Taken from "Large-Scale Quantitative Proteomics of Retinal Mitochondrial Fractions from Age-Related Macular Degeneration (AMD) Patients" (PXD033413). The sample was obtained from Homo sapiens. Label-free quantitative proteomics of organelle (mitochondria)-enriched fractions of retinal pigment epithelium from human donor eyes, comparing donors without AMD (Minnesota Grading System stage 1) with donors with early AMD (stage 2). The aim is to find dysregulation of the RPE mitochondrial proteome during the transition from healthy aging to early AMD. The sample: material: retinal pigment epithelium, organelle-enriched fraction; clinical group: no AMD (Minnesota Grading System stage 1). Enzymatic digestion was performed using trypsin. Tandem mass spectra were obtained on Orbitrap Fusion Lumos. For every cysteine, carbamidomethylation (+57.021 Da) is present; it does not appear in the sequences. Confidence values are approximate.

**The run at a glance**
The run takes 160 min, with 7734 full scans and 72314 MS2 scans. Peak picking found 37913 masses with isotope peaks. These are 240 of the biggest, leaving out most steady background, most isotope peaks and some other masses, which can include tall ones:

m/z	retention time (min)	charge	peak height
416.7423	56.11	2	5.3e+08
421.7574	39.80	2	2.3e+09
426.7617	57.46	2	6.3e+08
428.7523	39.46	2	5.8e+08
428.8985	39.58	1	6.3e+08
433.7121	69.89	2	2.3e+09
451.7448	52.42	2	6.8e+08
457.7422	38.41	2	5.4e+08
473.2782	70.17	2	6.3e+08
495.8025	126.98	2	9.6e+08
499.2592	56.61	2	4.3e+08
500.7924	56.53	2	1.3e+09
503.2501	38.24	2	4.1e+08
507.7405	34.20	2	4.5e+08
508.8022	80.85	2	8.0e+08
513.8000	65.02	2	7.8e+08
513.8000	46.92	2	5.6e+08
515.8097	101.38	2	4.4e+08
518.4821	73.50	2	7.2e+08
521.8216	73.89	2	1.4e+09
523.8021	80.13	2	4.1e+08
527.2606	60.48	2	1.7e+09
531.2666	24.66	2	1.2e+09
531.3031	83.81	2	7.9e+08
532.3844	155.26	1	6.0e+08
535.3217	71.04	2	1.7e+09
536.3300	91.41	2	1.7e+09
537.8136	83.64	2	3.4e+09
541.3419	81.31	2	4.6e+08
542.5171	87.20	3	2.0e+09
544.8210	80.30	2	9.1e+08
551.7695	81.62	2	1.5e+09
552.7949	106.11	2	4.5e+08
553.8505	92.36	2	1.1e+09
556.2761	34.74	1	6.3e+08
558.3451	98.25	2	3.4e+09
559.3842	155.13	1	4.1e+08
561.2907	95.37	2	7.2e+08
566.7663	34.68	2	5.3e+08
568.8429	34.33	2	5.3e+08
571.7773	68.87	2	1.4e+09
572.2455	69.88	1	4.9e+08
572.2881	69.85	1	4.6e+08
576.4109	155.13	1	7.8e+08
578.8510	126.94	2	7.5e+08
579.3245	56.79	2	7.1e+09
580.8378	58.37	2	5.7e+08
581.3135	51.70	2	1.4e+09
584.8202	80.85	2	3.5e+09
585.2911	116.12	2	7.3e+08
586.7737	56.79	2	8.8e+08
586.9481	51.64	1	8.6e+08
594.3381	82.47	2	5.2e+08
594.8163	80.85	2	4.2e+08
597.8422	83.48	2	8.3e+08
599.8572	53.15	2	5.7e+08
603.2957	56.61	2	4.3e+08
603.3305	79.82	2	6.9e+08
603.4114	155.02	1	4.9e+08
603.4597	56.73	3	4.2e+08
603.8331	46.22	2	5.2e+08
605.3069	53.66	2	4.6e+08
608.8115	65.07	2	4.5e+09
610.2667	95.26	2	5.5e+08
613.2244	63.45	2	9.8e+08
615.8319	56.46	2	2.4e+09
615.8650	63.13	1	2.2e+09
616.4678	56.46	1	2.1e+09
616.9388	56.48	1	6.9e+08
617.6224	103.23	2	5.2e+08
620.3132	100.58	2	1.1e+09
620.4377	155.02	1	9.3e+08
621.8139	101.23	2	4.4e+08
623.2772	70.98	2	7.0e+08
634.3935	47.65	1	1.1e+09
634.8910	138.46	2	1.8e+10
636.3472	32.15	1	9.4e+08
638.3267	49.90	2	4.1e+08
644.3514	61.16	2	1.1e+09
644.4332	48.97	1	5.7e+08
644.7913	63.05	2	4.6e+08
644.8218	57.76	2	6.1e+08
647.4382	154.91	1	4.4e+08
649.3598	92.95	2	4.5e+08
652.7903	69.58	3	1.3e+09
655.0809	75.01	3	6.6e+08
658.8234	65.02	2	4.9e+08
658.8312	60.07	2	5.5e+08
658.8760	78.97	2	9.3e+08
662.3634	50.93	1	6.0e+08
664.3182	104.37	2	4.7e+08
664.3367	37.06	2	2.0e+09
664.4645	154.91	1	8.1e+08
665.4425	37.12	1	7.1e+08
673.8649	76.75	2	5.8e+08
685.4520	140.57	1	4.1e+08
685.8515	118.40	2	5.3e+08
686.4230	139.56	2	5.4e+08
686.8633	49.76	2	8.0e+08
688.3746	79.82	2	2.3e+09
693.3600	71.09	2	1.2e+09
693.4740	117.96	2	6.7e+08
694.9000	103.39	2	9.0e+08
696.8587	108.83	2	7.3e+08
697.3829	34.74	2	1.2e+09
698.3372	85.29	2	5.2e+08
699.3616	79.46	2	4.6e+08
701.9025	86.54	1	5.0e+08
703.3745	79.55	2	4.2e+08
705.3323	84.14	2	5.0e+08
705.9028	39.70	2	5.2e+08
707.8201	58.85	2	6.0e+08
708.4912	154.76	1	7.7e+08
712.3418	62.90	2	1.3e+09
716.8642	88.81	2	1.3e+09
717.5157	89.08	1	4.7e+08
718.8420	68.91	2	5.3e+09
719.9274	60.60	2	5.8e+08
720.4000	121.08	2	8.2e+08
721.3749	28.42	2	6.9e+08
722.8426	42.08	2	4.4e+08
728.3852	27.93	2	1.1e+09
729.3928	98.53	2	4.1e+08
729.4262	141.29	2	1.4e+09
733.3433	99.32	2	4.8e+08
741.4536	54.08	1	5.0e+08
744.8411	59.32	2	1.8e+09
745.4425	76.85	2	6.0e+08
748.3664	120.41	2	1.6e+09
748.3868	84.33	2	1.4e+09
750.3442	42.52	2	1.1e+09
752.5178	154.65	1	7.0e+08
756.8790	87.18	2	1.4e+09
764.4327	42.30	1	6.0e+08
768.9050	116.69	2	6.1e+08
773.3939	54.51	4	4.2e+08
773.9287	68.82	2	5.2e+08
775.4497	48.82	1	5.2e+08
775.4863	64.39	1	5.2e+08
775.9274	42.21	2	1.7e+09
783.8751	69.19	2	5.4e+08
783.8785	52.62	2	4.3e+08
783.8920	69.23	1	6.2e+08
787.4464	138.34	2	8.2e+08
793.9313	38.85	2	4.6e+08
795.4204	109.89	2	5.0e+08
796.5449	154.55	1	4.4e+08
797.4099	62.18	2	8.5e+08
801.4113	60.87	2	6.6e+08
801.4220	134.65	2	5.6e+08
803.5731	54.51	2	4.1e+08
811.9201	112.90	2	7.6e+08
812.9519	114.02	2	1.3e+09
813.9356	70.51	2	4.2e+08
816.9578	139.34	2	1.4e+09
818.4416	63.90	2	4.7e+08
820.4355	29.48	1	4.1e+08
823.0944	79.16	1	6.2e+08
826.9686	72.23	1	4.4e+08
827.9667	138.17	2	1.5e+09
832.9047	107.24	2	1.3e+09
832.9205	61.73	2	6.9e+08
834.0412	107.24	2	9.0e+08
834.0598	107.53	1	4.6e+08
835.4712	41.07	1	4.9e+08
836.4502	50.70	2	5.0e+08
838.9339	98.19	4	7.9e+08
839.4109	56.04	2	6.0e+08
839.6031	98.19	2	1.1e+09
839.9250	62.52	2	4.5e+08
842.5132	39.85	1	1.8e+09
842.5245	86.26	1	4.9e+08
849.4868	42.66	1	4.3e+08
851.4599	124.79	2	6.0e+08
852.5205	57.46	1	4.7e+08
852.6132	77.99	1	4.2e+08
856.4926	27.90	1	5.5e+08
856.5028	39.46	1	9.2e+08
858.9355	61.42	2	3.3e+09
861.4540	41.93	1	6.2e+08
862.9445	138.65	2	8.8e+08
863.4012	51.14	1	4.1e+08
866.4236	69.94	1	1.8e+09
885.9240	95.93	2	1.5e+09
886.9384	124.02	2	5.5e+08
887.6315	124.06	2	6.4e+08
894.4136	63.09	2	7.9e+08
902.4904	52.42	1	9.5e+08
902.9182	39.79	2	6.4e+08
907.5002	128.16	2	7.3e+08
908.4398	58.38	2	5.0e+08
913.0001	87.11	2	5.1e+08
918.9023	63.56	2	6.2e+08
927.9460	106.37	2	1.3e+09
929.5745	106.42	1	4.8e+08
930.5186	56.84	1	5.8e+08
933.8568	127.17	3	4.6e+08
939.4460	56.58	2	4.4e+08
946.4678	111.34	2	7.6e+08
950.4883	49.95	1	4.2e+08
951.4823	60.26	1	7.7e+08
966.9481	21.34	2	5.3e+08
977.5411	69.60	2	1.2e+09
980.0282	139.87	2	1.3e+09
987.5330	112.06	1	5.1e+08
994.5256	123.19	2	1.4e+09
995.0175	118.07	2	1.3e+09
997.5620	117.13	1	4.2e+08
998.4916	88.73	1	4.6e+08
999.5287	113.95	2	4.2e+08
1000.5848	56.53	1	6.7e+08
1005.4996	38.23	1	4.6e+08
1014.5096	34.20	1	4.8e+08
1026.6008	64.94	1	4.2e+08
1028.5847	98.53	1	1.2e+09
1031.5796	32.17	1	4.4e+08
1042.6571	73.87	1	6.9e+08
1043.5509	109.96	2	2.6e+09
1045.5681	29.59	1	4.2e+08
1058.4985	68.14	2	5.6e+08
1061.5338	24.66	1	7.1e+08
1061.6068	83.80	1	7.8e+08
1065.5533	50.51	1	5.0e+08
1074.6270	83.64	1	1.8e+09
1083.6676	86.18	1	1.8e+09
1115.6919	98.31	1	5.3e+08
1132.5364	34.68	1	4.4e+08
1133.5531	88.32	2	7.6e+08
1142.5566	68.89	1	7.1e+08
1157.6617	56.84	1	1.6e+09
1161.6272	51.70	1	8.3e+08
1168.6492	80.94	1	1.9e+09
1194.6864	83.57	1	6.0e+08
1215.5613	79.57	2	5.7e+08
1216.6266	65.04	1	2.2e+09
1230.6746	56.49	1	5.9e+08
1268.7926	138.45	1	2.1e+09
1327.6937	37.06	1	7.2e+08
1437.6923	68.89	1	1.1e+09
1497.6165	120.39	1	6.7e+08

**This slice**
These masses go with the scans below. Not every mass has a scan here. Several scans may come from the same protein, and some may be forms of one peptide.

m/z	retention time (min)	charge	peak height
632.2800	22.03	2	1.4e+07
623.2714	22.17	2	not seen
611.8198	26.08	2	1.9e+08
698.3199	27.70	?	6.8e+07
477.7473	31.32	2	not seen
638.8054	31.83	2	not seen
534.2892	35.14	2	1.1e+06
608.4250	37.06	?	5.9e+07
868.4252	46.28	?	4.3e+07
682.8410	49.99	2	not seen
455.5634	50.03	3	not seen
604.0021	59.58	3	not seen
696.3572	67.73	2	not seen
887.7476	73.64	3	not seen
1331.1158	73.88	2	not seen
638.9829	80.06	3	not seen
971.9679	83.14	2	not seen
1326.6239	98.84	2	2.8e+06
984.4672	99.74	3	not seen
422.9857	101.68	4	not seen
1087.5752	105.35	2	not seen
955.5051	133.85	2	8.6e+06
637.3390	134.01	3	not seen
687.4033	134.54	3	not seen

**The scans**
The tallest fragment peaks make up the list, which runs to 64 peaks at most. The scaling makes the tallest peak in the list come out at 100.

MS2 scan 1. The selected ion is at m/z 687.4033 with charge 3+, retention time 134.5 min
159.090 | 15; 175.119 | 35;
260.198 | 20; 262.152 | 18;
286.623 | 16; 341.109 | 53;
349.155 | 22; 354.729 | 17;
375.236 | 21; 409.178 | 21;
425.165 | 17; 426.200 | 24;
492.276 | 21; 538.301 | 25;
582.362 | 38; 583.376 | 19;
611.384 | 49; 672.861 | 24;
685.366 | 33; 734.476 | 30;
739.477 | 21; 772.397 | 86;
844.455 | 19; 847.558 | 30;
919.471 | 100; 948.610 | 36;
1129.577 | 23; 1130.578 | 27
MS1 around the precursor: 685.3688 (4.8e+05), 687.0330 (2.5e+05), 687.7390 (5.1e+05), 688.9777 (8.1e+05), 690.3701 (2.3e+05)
Call: IRDILKDEETLTLFLIK (0.99)
Source protein: Retinal-specific phospholipid-transporting ATPase ABCA4 (ABCA4, P78363)
Fragment matches: 260.20 y(2)+; 734.48 y(6)+; 847.56 y(7)+; 948.61 y(8)+; 611.38 b(5)+; 739.48 b(6)+; 492.28 b(8)++; 844.46 b(14)++

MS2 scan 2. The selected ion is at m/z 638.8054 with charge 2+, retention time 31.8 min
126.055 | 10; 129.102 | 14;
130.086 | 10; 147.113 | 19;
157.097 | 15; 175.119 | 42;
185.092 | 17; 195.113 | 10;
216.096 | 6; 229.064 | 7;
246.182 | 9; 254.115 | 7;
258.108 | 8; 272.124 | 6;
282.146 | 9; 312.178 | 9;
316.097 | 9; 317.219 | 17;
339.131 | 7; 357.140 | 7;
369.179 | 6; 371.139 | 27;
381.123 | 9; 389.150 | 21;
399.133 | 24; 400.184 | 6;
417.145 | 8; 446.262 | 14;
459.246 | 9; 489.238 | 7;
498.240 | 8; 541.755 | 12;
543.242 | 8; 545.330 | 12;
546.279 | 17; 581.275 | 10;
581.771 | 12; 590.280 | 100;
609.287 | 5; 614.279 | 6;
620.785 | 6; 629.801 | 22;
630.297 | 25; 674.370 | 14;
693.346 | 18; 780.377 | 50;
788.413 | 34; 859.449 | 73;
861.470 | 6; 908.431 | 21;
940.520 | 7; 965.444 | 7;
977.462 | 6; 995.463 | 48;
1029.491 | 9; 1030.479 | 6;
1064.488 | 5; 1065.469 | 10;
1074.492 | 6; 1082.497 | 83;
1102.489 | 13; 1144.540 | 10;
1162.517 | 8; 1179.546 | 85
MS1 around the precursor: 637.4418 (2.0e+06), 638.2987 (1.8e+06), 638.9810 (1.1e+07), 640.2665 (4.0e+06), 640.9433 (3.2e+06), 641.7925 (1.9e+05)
Call: PPSSQSFSFHR (0.99)
Source protein: Beta-1-syntrophin (SNTB1, Q13884)
Fragment matches: 175.12 y(1)+; 312.18 y(2)+; 459.25 y(3)+; 546.28 y(4)+; 693.35 y(5)+; 780.38 y(6)+; 908.43 y(7)+; 995.46 y(8)+; 498.24 y(8)++; 1082.50 y(9)+; 541.76 y(9)++; 1179.55 y(10)+; 590.28 y(10)++; 195.11 b(2)+; 282.15 b(3)+; 369.18 b(4)+; 965.44 b(9)+; 1102.49 b(10)+; 977.46 y(8)-H2O+; 489.24 y(8)-H2O++; 1064.49 y(9)-H2O+; 1065.47 y(9)-NH3+; 1162.52 y(10)-NH3+; 581.28 y(10)-H2O++; 581.77 y(10)-NH3++; 543.24 b(10)-NH3++; 629.80 p-H2O++; 630.30 p-NH3++; 157.10 int. PS-CO; 185.09 int. PS; 216.10 int. SQ; 254.12 int. PSS-H2O; 272.12 int. PSS; 400.18 int. PSSQ

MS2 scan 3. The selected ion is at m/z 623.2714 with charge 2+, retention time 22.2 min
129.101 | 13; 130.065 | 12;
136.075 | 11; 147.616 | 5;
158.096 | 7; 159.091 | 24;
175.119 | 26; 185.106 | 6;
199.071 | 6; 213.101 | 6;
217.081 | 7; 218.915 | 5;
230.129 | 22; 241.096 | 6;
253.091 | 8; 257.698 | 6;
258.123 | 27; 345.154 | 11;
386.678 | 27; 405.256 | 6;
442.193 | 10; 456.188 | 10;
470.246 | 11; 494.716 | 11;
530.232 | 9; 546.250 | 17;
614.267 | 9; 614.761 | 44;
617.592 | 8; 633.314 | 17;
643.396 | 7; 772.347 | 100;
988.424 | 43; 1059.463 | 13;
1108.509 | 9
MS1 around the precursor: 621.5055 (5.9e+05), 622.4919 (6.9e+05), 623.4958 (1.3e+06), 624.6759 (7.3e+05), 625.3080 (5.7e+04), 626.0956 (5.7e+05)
Call: WASEPEHD[-18.0106]HR (0.85); alternatively anything else (0.15)
Source protein: Cytochrome c1, heme protein, mitochondrial (CYC1, P08574)
Fragment matches: 175.12 y(1)+; 546.25 y(4)+; 772.35 y(6)+; 386.68 y(6)++; 988.42 y(8)+; 494.72 y(8)++; 1059.46 y(9)+; 530.23 y(9)++; 258.12 b(2)+; 345.15 b(3)+; 442.19 y(7)-H2O++; 456.19 b(4)-H2O+; 230.13 a(2)+; 614.27 p-H2O++; 614.76 p-NH3++; 199.07 int. SE-H2O; 217.08 int. SE; 159.09 imm W

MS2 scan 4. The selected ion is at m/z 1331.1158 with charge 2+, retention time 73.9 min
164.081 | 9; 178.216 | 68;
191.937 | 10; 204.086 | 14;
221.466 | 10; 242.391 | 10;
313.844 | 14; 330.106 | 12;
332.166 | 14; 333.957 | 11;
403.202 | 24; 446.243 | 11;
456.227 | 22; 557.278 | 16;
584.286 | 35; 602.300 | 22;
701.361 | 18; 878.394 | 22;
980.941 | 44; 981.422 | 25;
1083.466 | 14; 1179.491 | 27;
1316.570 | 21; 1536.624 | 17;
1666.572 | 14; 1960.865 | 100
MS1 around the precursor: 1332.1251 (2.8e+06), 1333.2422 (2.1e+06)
Call: SIMAAAGVPVVEGYHGEDQSDQCLK (0.90)
Source protein: Methylcrotonoyl-CoA carboxylase subunit alpha, mitochondrial (MCCC1, Q96RQ3)
Fragment matches: 878.39 y(7)+; 1179.49 y(10)+; 1316.57 y(11)+; 1536.62 y(13)+; 1960.87 y(17)+; 980.94 y(17)++; 332.17 b(3)+; 403.20 b(4)+; 602.30 b(7)+; 701.36 b(8)+; 456.23 b(5)-H2O+; 584.29 b(7)-H2O+

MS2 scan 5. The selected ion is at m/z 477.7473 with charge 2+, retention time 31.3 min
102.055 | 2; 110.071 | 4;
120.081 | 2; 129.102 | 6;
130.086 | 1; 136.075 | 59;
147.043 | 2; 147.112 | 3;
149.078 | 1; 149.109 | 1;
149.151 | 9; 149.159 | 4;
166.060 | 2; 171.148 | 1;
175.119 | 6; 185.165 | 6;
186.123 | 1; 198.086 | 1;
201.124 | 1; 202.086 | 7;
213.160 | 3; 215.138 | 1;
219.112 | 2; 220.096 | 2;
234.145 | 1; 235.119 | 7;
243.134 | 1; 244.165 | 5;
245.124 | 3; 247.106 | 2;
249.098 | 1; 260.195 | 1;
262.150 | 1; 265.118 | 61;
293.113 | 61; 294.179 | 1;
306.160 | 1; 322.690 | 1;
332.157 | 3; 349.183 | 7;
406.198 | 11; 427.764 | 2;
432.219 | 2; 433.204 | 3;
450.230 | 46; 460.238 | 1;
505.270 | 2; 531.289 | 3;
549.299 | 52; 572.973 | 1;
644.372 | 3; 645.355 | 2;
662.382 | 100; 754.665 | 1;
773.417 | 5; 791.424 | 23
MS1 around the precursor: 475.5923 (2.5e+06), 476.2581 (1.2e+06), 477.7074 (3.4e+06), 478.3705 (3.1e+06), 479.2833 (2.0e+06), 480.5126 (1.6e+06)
Call: YELVTSSR (0.99)
Source protein: Cytochrome P450 20A1 (CYP20A1, Q6UW02)
Fragment matches: 175.12 y(1)+; 262.15 y(2)+; 349.18 y(3)+; 450.23 y(4)+; 549.30 y(5)+; 662.38 y(6)+; 791.42 y(7)+; 293.11 b(2)+; 406.20 b(3)+; 505.27 b(4)+; 245.12 y(2)-NH3+; 332.16 y(3)-NH3+; 432.22 y(4)-H2O+; 433.20 y(4)-NH3+; 531.29 y(5)-H2O+; 644.37 y(6)-H2O+; 645.36 y(6)-NH3+; 322.69 y(6)-H2O++; 773.42 y(7)-H2O+; 265.12 a(2)+; 185.17 int. LV-CO; 201.12 int. VT; 213.16 int. LV; 215.14 int. EL-CO; 243.13 int. EL; 102.06 imm E; 136.08 imm Y

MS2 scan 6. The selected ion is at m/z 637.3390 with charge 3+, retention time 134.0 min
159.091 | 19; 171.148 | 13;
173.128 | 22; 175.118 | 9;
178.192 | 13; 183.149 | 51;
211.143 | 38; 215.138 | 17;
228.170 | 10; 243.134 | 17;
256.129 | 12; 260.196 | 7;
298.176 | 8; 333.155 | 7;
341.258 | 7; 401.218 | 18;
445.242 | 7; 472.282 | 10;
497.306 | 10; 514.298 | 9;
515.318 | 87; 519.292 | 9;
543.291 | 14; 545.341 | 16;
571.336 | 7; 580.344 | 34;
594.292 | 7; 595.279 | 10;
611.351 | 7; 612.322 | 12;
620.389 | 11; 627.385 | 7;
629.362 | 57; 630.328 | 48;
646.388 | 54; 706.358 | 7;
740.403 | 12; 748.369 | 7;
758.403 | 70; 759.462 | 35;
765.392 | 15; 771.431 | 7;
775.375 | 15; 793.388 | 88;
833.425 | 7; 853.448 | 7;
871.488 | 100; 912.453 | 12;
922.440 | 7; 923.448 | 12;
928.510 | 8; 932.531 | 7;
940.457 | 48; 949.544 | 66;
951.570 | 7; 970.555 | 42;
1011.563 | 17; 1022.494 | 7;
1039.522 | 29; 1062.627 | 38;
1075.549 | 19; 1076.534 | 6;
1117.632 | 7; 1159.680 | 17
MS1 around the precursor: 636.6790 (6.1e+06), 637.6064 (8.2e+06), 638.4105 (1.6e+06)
Call: SPLFGQYFVLENPGTIK (0.99)
Source protein: Mitochondrial amidoxime-reducing component 1 (MTARC1, Q5VT66)
Fragment matches: 260.20 y(2)+; 515.32 y(5)+; 629.36 y(6)+; 758.40 y(7)+; 871.49 y(8)+; 970.56 y(9)+; 1117.63 y(10)+; 298.18 b(3)+; 445.24 b(4)+; 630.33 b(6)+; 793.39 b(7)+; 940.46 b(8)+; 1039.52 b(9)+; 497.31 y(5)-H2O+; 611.35 y(6)-H2O+; 775.38 b(7)-H2O+; 922.44 b(8)-H2O+; 1022.49 b(9)-NH3+; 765.39 a(7)+; 183.15 int. PL-CO; 211.14 int. PL; 215.14 int. TI; 243.13 int. LE; 256.13 int. PGT; 333.16 int. FGQ; 543.29 int. PLFGQ; 706.36 int. PLFGQY

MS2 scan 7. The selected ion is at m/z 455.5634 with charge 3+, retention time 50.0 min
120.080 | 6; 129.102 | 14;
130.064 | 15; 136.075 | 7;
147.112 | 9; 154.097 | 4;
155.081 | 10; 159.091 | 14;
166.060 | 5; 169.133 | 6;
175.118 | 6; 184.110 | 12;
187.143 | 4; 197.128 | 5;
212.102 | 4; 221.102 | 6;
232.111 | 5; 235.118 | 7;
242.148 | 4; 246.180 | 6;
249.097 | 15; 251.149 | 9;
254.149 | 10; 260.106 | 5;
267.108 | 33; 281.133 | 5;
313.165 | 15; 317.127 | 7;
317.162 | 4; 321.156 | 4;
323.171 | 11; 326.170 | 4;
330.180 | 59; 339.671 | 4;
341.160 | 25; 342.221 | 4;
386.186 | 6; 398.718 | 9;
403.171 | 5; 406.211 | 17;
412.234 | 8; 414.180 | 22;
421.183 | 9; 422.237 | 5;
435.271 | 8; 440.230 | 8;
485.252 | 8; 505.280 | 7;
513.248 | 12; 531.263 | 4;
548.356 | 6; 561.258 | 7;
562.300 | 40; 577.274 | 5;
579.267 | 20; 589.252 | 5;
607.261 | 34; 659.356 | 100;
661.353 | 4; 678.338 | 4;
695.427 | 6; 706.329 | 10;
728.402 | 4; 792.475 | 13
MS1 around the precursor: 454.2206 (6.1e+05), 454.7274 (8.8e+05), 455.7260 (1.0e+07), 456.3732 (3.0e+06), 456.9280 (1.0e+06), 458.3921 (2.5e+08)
Call: EHPGWVPGVCVK (0.99)
Source protein: Retinal-specific phospholipid-transporting ATPase ABCA4 (ABCA4, P78363)
Fragment matches: 147.11 y(1)+; 246.18 y(2)+; 406.21 y(3)+; 505.28 y(4)+; 562.30 y(5)+; 659.36 y(6)+; 330.18 y(6)++; 267.11 b(2)+; 421.18 b(4)+; 607.26 b(5)+; 706.33 b(6)+; 129.10 y(1)-H2O+; 249.10 b(2)-H2O+; 403.17 b(4)-H2O+; 589.25 b(5)-H2O+; 579.27 a(5)+; 678.34 a(6)+; 155.08 int. PG; 169.13 int. VP-CO; 197.13 int. VP; 232.11 int. VC-CO; 235.12 int. HP; 254.15 int. VPG; 260.11 int. VC; 317.13 int. GVC; 341.16 int. PGW; 414.18 int. PGVC; 440.23 int. PGWV; 513.25 int. PGVCV; 159.09 imm W

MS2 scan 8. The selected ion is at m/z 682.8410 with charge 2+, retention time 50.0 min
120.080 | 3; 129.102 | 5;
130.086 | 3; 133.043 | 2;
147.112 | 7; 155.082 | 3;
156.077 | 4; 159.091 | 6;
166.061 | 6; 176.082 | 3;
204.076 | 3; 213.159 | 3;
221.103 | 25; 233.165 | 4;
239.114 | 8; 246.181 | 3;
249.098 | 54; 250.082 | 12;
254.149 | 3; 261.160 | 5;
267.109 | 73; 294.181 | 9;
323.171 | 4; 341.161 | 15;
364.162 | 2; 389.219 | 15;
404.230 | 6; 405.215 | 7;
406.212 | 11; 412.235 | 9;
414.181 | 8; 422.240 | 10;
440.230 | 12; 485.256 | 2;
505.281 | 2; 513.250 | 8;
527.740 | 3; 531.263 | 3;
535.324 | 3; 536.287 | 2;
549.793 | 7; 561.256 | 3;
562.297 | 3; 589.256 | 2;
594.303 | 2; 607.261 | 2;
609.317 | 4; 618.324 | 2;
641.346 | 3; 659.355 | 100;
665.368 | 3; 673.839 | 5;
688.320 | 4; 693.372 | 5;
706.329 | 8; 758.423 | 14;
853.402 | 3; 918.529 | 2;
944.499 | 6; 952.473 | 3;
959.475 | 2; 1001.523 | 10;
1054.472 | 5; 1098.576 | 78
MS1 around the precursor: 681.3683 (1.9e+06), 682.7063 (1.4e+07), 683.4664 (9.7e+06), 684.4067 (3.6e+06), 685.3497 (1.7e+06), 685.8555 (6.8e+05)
The same neutral mass as scan 7, in a different charge state and at about the same time. The peaks in common include that scan's b(5)+, b(6)+, y(1)+, y(2)+, y(3)+, y(4)+, y(5)+ and y(6)+.
Call: EHPGWVPGVCVK (0.99)
Source protein: Retinal-specific phospholipid-transporting ATPase ABCA4 (ABCA4, P78363)
Fragment matches: 147.11 y(1)+; 246.18 y(2)+; 406.21 y(3)+; 505.28 y(4)+; 562.30 y(5)+; 659.36 y(6)+; 758.42 y(7)+; 944.50 y(8)+; 1001.52 y(9)+; 1098.58 y(10)+; 549.79 y(10)++; 618.32 y(11)++; 267.11 b(2)+; 364.16 b(3)+; 607.26 b(5)+; 706.33 b(6)+; 959.48 b(9)+; 129.10 y(1)-H2O+; 130.09 y(1)-NH3+; 249.10 b(2)-H2O+; 589.26 b(5)-H2O+; 688.32 b(6)-H2O+; 239.11 a(2)+; 673.84 p-H2O++; 155.08 int. PG; 254.15 int. VPG; 341.16 int. PGW; 414.18 int. PGVC; 440.23 int. PGWV; 513.25 int. PGVCV; 594.30 int. PGWVPG; 133.04 imm C(cam); 159.09 imm W

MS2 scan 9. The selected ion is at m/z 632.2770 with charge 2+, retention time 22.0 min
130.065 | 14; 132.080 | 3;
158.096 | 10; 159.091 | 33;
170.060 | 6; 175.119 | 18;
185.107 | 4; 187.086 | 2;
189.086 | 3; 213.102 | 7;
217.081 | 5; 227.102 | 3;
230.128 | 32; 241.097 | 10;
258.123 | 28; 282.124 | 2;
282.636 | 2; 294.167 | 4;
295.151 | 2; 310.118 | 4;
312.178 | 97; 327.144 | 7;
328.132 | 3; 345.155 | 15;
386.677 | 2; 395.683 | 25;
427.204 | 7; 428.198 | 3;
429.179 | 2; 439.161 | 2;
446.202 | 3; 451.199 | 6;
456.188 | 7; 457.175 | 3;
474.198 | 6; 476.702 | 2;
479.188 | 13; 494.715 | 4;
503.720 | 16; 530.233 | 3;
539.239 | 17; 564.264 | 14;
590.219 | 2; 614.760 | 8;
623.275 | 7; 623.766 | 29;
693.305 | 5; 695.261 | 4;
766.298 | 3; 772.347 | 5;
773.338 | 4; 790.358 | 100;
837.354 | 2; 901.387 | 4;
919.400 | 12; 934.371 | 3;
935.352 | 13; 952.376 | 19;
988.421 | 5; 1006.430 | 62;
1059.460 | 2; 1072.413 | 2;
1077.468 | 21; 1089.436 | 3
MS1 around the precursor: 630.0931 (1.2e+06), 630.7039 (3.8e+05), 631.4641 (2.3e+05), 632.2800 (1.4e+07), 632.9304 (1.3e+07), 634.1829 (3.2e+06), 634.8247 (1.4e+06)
Against scan 3, the neutral mass is about 18.01 Da heavier. Recurring here: scan 3's b(2)+, b(3)+ and y(1)+. Moved by the same mass, divided by the ion's charge: that scan's y(4)+ to 564.26, y(6)+ to 790.36, y(6)++ to 395.68, y(8)+ to 1006.43, y(8)++ to 503.72.
Call: WASEPEHDHR (0.99)
Source protein: Cytochrome c1, heme protein, mitochondrial (CYC1, P08574)
Fragment matches: 175.12 y(1)+; 312.18 y(2)+; 427.20 y(3)+; 564.26 y(4)+; 693.31 y(5)+; 790.36 y(6)+; 395.68 y(6)++; 919.40 y(7)+; 1006.43 y(8)+; 503.72 y(8)++; 1077.47 y(9)+; 539.24 y(9)++; 258.12 b(2)+; 345.16 b(3)+; 474.20 b(4)+; 837.35 b(7)+; 952.38 b(8)+; 1089.44 b(9)+; 294.17 y(2)-H2O+; 295.15 y(2)-NH3+; 772.35 y(6)-H2O+; 773.34 y(6)-NH3+; 386.68 y(6)-H2O++; 901.39 y(7)-H2O+; 451.20 y(7)-H2O++; 988.42 y(8)-H2O+; 494.72 y(8)-H2O++; 1059.46 y(9)-H2O+; 530.23 y(9)-H2O++; 327.14 b(3)-H2O+; 456.19 b(4)-H2O+; 934.37 b(8)-H2O+; 230.13 a(2)+; 446.20 a(4)+; 623.28 p-H2O++; 623.77 p-NH3++; 189.09 int. SE-CO; 217.08 int. SE; 227.10 int. EP; 479.19 int. PEHD; 159.09 imm W

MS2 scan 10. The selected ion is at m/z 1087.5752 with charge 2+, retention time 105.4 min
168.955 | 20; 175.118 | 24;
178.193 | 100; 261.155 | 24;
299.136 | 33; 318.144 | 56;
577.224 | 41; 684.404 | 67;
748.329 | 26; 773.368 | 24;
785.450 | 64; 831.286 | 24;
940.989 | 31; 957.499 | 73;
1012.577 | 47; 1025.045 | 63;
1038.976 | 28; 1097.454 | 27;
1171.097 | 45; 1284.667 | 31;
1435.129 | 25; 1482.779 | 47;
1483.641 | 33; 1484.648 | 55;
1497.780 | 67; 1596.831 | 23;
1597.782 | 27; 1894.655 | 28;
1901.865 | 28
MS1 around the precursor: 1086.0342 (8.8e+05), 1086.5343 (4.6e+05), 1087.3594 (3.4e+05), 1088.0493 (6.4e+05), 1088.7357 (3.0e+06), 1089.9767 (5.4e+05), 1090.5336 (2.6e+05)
Call: FLPGYVGGIQ[+0.9840]EGAVTPAGVVNK (0.85); alternatively anything else (0.15)
Source protein: 7-dehydrocholesterol reductase (DHCR7, Q9UBM7)
Fragment matches: 684.40 y(7)+; 785.45 y(8)+; 1012.58 y(11)+; 1497.78 y(16)+; 1596.83 y(17)+; 957.50 y(20)++; 261.16 b(2)+; 318.14 int. PGY

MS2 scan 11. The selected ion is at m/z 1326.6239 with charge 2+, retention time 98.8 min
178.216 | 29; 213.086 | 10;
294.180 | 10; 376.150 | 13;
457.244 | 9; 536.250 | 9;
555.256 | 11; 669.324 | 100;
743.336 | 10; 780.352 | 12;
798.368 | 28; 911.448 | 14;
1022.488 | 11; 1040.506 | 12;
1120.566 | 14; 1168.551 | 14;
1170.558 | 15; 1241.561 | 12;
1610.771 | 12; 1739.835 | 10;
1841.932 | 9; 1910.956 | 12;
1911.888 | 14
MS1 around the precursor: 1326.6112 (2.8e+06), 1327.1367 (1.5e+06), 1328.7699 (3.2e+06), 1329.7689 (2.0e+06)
Call: IEGGN[+0.9840]GNVATQQNSLEQLEPDYFK (0.30); alternatively IEGGNGNVATQ[+0.9840]QNSLEQLEPDYFK (0.30); alternatively IEGGNGNVATQQN[+0.9840]SLEQLEPDYFK (0.15); alternatively IEGGNGN[+0.9840]VATQQNSLEQLEPDYFK (0.05); alternatively anything else (0.20)
The site of the modification is ambiguous.
Source protein: Receptor-binding cancer antigen expressed on SiSo cells (EBAG9, O00559)
Fragment matches, taking the likeliest candidate: 294.18 y(2)+; 457.24 y(3)+; 669.32 y(5)+; 798.37 y(6)+; 911.45 y(7)+; 1168.55 y(9)+; 1610.77 y(13)+; 780.35 y(6)-H2O+; 1022.49 y(8)-NH3+; 213.09 int. PD; 376.15 int. PDY

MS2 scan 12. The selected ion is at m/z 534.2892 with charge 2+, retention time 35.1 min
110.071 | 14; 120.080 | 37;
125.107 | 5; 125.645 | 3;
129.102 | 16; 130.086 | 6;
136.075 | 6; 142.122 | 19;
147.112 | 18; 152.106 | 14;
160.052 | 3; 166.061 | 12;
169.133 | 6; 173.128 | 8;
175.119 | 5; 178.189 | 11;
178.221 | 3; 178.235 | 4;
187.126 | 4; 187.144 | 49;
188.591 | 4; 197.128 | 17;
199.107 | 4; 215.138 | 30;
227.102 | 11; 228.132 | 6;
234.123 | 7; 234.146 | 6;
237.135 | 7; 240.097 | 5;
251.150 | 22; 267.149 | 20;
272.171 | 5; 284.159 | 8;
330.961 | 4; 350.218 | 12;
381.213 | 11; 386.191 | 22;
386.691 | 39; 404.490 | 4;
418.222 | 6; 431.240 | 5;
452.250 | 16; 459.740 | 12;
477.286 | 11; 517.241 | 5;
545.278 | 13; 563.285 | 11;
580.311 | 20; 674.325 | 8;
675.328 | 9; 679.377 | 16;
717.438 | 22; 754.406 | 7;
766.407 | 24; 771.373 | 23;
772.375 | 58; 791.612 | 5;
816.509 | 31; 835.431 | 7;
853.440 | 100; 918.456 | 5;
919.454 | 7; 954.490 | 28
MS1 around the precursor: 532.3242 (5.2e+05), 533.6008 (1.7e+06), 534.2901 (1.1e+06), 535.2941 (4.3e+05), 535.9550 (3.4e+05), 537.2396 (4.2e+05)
Call: LTSSVQAFSK (0.99)
Source protein: Alpha-catulin (CTNNAL1, Q9UBT7)
Fragment matches: 147.11 y(1)+; 234.15 y(2)+; 381.21 y(3)+; 452.25 y(4)+; 580.31 y(5)+; 679.38 y(6)+; 766.41 y(7)+; 853.44 y(8)+; 954.49 y(9)+; 215.14 b(2)+; 129.10 y(1)-H2O+; 130.09 y(1)-NH3+; 563.29 y(5)-NH3+; 835.43 y(8)-H2O+; 418.22 y(8)-H2O++; 197.13 b(2)-H2O+; 284.16 b(3)-H2O+; 187.14 a(2)+; 228.13 int. VQ; 120.08 imm F

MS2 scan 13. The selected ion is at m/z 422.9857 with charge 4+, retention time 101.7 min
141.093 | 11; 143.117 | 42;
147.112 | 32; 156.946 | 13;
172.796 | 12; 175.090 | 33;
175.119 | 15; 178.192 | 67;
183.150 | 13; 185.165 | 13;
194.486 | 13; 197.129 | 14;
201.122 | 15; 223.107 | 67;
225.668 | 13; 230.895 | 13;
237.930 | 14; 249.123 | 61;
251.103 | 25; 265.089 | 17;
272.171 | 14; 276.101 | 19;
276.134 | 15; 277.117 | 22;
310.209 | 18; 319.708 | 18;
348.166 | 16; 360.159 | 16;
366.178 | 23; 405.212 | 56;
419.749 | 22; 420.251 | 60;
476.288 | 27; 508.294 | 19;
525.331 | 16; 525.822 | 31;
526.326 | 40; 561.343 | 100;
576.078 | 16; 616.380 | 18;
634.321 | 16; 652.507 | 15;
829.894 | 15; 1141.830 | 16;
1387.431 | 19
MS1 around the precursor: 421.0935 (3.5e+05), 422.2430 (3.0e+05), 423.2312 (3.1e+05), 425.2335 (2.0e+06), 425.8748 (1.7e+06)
Call: AMDLHAVLAELPRPR (0.99)
Source protein: Nuclear receptor-binding protein 2 (NRBP2, Q9NSY0)
Fragment matches: 175.12 y(1)+; 272.17 y(2)+; 525.33 y(4)+; 319.71 y(5)++; 419.75 y(7)++; 476.29 y(8)++; 525.82 y(9)++; 561.34 y(10)++; 420.25 y(11)+++; 508.29 y(4)-NH3+; 175.09 a(2)+; 360.16 int. MDL; 366.18 int. DLH; 526.33 y(9)++ 13C

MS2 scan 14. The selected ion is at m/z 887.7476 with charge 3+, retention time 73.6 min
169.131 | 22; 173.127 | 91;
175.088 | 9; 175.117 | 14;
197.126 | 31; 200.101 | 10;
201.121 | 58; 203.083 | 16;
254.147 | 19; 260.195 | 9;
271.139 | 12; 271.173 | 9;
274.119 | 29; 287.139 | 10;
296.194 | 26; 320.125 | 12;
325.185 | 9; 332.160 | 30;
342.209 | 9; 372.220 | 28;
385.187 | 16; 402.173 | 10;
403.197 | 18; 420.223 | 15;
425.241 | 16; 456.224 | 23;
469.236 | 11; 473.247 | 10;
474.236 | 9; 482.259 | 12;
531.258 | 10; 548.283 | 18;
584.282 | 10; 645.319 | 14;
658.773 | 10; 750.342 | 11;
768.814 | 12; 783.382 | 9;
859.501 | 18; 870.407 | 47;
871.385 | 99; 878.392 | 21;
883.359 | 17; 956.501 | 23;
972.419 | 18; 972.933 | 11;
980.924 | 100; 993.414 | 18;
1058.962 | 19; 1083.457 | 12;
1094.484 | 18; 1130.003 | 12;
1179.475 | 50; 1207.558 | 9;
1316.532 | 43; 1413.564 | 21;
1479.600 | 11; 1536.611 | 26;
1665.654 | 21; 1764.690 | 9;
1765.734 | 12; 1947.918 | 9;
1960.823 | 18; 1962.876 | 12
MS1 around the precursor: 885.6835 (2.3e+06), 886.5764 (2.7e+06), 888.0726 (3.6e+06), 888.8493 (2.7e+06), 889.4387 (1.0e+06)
The same neutral mass as scan 4, at another charge and at about the same time. Shared peaks include that scan's b(3)+, b(4)+, y(7)+, y(10)+, y(13)+, y(17)+ and y(17)++.
Call: SIMAAAGVPVVEGYHGEDQSDQCLK (0.99)
Source protein: Methylcrotonoyl-CoA carboxylase subunit alpha, mitochondrial (MCCC1, Q96RQ3)
Fragment matches: 260.20 y(2)+; 420.22 y(3)+; 548.28 y(4)+; 750.34 y(6)+; 878.39 y(7)+; 993.41 y(8)+; 1179.48 y(10)+; 1316.53 y(11)+; 658.77 y(11)++; 1479.60 y(12)+; 1536.61 y(13)+; 768.81 y(13)++; 1665.65 y(14)+; 1960.82 y(17)+; 980.92 y(17)++; 1058.96 y(19)++; 1094.48 y(20)++; 1130.00 y(21)++; 201.12 b(2)+; 332.16 b(3)+; 403.20 b(4)+; 474.24 b(5)+; 531.26 y(4)-NH3+; 972.42 y(17)-NH3++; 385.19 b(4)-H2O+; 456.22 b(5)-H2O+; 584.28 b(7)-H2O+; 173.13 a(2)+; 169.13 int. VP-CO; 175.09 int. MA-CO; 197.13 int. VP; 200.10 int. AAG; 203.08 int. MA; 254.15 int. GVP; 271.14 int. AAAG; 274.12 int. CL; 296.19 int. VPV; 325.19 int. AGVP; 402.17 int. QCL; 645.32 int. PVVEGY

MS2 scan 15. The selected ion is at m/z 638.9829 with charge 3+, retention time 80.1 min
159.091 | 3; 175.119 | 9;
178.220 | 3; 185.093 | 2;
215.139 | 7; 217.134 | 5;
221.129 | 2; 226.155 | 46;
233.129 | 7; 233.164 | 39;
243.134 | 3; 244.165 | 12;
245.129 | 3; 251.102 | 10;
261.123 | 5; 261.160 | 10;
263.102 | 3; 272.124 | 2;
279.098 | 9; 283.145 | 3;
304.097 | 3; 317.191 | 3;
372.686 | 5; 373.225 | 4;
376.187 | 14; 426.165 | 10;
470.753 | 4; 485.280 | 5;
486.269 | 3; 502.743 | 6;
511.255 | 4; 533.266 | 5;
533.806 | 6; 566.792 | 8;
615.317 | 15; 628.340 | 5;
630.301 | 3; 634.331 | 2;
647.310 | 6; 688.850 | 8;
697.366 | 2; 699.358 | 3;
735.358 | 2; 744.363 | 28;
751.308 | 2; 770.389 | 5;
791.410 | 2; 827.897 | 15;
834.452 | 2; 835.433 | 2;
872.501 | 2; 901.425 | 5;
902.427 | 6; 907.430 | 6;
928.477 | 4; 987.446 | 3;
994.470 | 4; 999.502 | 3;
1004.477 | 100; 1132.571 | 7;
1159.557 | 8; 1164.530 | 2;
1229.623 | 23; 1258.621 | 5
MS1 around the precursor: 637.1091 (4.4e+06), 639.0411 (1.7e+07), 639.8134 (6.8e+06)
Call: LFDYFPKPYPNSEAAR (0.99)
Source protein: Cytochrome c1, heme protein, mitochondrial (CYC1, P08574)
Fragment matches: 175.12 y(1)+; 317.19 y(3)+; 533.27 y(5)+; 647.31 y(6)+; 744.36 y(7)+; 372.69 y(7)++; 907.43 y(8)+; 1004.48 y(9)+; 502.74 y(9)++; 1132.57 y(10)+; 566.79 y(10)++; 1229.62 y(11)+; 615.32 y(11)++; 688.85 y(12)++; 770.39 y(13)++; 827.90 y(14)++; 901.43 y(15)++; 261.16 b(2)+; 376.19 b(3)+; 735.36 b(12)++; 987.45 y(9)-NH3+; 233.16 a(2)+; 217.13 int. FP-CO; 226.16 int. PK; 233.13 int. PY-CO; 245.13 int. FP; 251.10 int. DY-CO; 261.12 int. PY; 263.10 int. FD; 272.12 int. EAA; 279.10 int. DY; 373.23 int. FPK; 426.17 int. FDY; 486.27 int. PKPY; 697.37 int. PKPYPN

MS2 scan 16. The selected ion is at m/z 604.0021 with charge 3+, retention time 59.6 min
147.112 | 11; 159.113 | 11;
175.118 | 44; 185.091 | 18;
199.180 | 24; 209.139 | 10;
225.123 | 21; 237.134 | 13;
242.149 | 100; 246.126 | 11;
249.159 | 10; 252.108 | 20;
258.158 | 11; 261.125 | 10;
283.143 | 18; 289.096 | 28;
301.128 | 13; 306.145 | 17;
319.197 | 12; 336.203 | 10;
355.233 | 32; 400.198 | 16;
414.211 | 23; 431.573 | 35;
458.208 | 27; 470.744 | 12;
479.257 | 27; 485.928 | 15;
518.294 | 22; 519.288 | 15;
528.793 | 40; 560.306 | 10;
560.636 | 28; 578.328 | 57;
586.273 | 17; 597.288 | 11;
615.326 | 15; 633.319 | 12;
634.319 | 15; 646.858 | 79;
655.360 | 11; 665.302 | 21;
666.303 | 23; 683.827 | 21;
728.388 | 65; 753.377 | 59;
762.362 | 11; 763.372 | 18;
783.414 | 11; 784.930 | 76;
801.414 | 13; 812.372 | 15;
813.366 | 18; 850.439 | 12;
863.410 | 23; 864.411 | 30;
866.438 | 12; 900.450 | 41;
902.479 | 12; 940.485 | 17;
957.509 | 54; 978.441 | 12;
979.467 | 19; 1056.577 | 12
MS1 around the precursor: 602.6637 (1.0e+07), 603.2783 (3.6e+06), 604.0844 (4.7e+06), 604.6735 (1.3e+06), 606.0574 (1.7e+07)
Call: LQLYHVVPSAEELRR (0.99)
Source protein: Rho guanine nucleotide exchange factor 37 (ARHGEF37, A1IGU5)
Fragment matches: 175.12 y(1)+; 957.51 y(8)+; 479.26 y(8)++; 1056.58 y(9)+; 528.79 y(9)++; 578.33 y(10)++; 646.86 y(11)++; 728.39 y(12)++; 485.93 y(12)+++; 784.93 y(13)++; 242.15 b(2)+; 355.23 b(3)+; 518.29 b(4)+; 655.36 b(5)+; 519.29 b(9)++; 940.49 y(8)-NH3+; 470.74 y(8)-NH3++; 225.12 b(2)-NH3+; 185.09 int. PS; 209.14 int. HV-CO; 237.13 int. HV; 301.13 int. YH; 336.20 int. HVV; 400.20 int. YHV; 414.21 int. LYH

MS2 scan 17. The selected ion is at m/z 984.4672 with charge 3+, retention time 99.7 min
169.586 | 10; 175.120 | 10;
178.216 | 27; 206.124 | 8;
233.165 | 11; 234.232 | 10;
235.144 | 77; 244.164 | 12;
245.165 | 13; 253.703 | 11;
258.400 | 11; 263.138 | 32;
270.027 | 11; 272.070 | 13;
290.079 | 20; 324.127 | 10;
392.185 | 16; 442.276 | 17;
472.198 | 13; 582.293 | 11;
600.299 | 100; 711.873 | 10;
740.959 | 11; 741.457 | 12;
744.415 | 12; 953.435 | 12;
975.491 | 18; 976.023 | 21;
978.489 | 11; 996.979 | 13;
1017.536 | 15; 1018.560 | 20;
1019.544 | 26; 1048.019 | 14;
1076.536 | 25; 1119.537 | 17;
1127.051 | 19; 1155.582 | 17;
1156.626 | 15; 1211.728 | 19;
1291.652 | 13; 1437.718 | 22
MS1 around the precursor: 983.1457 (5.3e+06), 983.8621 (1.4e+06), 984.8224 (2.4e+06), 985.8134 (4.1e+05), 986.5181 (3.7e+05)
Call: YVECFTGPNIMAMHTMLINKPPDSGK (0.60); alternatively anything else (0.40)
Source protein: Phytanoyl-CoA dioxygenase, peroxisomal (PHYH, O14832), if the peptide is right
Fragment matches: 600.30 y(6)+; 1048.02 y(19)++; 1076.54 y(20)++; 1127.05 y(21)++; 263.14 b(2)+; 392.19 b(3)+; 582.29 y(6)-H2O+; 235.14 a(2)+

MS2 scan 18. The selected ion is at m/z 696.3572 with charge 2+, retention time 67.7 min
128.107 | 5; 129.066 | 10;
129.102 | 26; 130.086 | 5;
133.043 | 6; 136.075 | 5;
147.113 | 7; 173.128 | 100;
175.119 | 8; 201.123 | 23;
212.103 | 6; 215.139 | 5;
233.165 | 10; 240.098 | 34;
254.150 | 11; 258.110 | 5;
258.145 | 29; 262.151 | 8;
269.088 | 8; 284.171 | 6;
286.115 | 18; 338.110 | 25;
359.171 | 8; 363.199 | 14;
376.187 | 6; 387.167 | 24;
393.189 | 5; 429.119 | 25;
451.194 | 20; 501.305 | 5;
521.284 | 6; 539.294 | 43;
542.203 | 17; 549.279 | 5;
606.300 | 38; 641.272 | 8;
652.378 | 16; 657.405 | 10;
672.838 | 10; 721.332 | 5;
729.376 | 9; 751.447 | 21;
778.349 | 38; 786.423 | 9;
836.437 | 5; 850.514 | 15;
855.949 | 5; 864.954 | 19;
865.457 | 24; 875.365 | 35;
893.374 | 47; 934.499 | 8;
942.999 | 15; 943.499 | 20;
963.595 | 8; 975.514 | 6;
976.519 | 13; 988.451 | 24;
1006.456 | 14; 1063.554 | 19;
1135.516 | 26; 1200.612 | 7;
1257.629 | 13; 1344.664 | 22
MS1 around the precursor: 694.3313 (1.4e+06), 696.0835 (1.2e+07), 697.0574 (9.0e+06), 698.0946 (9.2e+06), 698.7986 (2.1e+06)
Call: N[-17.0265]NGCLVVLPGTHK (0.35); alternatively NN[-17.0265]GCLVVLPGTHK (0.35); alternatively anything else (0.30)
The site of the modification is ambiguous.
Source protein: Phytanoyl-CoA dioxygenase, peroxisomal (PHYH, O14832), if the peptide is right
Fragment matches, taking the likeliest candidate: 147.11 y(1)+; 284.17 y(2)+; 539.29 y(5)+; 652.38 y(6)+; 751.45 y(7)+; 850.51 y(8)+; 963.60 y(9)+; 269.09 b(3)+; 429.12 b(4)+; 542.20 b(5)+; 641.27 b(6)+; 129.10 y(1)-H2O+; 130.09 y(1)-NH3+; 521.28 y(5)-H2O+; 133.04 imm C(cam)

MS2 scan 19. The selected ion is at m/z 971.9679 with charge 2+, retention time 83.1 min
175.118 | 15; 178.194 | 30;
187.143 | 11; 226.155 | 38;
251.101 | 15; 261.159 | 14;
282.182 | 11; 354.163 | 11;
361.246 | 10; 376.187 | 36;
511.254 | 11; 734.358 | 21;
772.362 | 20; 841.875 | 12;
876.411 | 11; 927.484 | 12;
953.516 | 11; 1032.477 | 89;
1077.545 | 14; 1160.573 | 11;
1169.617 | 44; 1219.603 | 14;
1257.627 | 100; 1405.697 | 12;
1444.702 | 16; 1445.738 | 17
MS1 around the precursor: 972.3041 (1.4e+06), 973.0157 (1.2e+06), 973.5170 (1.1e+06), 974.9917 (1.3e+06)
Call: LFDYFPKPYPNS[+27.9949]EAAR (0.35); alternatively anything else (0.65)
Source protein: Cytochrome c1, heme protein, mitochondrial (CYC1, P08574), if the peptide is right
Fragment matches: 175.12 y(1)+; 772.36 y(7)+; 1032.48 y(9)+; 1160.57 y(10)+; 1257.63 y(11)+; 261.16 b(2)+; 376.19 b(3)+; 876.41 b(15)-NH3++; 226.16 int. PK

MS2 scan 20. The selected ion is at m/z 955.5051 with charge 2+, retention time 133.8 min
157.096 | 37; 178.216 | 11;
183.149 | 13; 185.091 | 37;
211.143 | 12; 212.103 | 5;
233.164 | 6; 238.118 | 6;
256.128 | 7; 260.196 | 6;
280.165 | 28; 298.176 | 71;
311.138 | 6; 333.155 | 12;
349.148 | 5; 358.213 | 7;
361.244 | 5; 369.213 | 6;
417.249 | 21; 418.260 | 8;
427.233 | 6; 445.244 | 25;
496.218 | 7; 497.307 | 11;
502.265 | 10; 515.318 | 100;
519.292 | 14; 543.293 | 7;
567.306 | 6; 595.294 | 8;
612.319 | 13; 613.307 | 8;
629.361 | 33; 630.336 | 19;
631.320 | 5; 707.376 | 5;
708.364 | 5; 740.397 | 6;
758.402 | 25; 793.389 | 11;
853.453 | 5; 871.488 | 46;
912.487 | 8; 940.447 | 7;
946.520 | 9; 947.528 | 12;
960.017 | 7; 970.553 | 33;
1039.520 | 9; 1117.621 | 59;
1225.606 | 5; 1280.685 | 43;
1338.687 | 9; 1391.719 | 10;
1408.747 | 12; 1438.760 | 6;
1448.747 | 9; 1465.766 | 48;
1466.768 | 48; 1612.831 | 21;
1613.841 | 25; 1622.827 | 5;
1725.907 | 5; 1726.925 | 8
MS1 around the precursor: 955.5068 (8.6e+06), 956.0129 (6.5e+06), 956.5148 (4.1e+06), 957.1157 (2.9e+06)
The same neutral mass as scan 6, at another charge and at about the same time. Recurring here: that scan's b(9)+, y(2)+, y(5)+, y(6)+, y(7)+, y(8)+, y(9)+ and y(10)+.
Call: SPLFGQYFVLENPGTIK (0.99)
Source protein: Mitochondrial amidoxime-reducing component 1 (MTARC1, Q5VT66)
Fragment matches: 260.20 y(2)+; 361.24 y(3)+; 418.26 y(4)+; 515.32 y(5)+; 629.36 y(6)+; 758.40 y(7)+; 871.49 y(8)+; 970.55 y(9)+; 1117.62 y(10)+; 1280.69 y(11)+; 1408.75 y(12)+; 1465.77 y(13)+; 1612.83 y(14)+; 1725.91 y(15)+; 185.09 b(2)+; 298.18 b(3)+; 445.24 b(4)+; 502.27 b(5)+; 793.39 b(7)+; 940.45 b(8)+; 1039.52 b(9)+; 497.31 y(5)-H2O+; 740.40 y(7)-H2O+; 1391.72 y(12)-NH3+; 1448.75 y(13)-NH3+; 280.17 b(3)-H2O+; 427.23 b(4)-H2O+; 612.32 b(6)-H2O+; 157.10 a(2)+; 417.25 a(4)+; 183.15 int. PL-CO; 211.14 int. PL; 212.10 int. NP; 238.12 int. PGT-H2O; 256.13 int. PGT; 311.14 int. YF; 333.16 int. FGQ; 349.15 int. GQY; 358.21 int. PLF; 369.21 int. PGTI; 496.22 int. FGQY; 543.29 int. PLFGQ; 1466.77 y(13)+ 13C; 1613.84 y(14)+ 13C; 1726.93 y(15)+ 13C

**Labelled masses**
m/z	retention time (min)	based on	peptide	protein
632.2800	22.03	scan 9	WASEPEHDHR	CYC1
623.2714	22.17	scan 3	WASEPEHD[-18.0106]HR	CYC1
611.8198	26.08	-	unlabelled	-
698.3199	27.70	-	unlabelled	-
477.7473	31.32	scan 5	YELVTSSR	CYP20A1
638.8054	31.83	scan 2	PPSSQSFSFHR	SNTB1
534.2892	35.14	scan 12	LTSSVQAFSK	CTNNAL1
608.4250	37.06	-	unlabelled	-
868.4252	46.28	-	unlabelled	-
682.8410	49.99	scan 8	EHPGWVPGVCVK	ABCA4
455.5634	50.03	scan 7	EHPGWVPGVCVK	ABCA4
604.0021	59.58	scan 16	LQLYHVVPSAEELRR	ARHGEF37
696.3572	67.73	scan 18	N[-17.0265]NGCLVVLPGTHK (only a guess)	PHYH, if the peptide is right
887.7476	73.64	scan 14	SIMAAAGVPVVEGYHGEDQSDQCLK	MCCC1
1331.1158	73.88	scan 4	SIMAAAGVPVVEGYHGEDQSDQCLK	MCCC1
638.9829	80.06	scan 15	LFDYFPKPYPNSEAAR	CYC1
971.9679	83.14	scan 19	LFDYFPKPYPNS[+27.9949]EAAR (only a guess)	CYC1, if the peptide is right
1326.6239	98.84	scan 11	IEGGN[+0.9840]GNVATQQNSLEQLEPDYFK (site uncertain)	EBAG9
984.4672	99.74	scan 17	YVECFTGPNIMAMHTMLINKPPDSGK (uncertain)	PHYH, if the peptide is right
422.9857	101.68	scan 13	AMDLHAVLAELPRPR	NRBP2
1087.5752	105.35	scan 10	FLPGYVGGIQ[+0.9840]EGAVTPAGVVNK	DHCR7
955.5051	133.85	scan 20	SPLFGQYFVLENPGTIK	MTARC1
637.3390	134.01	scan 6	SPLFGQYFVLENPGTIK	MTARC1
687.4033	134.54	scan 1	IRDILKDEETLTLFLIK	ABCA4

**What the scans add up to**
- Scans 1, 7 and 8: 2 peptides of Retinal-specific phospholipid-transporting ATPase ABCA4 (ABCA4, P78363). These scans cover residues 153-169 and 921-932 of its 2273 residues.
- Scans 3, 9 and 15: 2 peptides of Cytochrome c1, heme protein, mitochondrial (CYC1, P08574). These scans cover residues 171-186 and 276-285 of its 325 residues. Scan 19 may belong here too.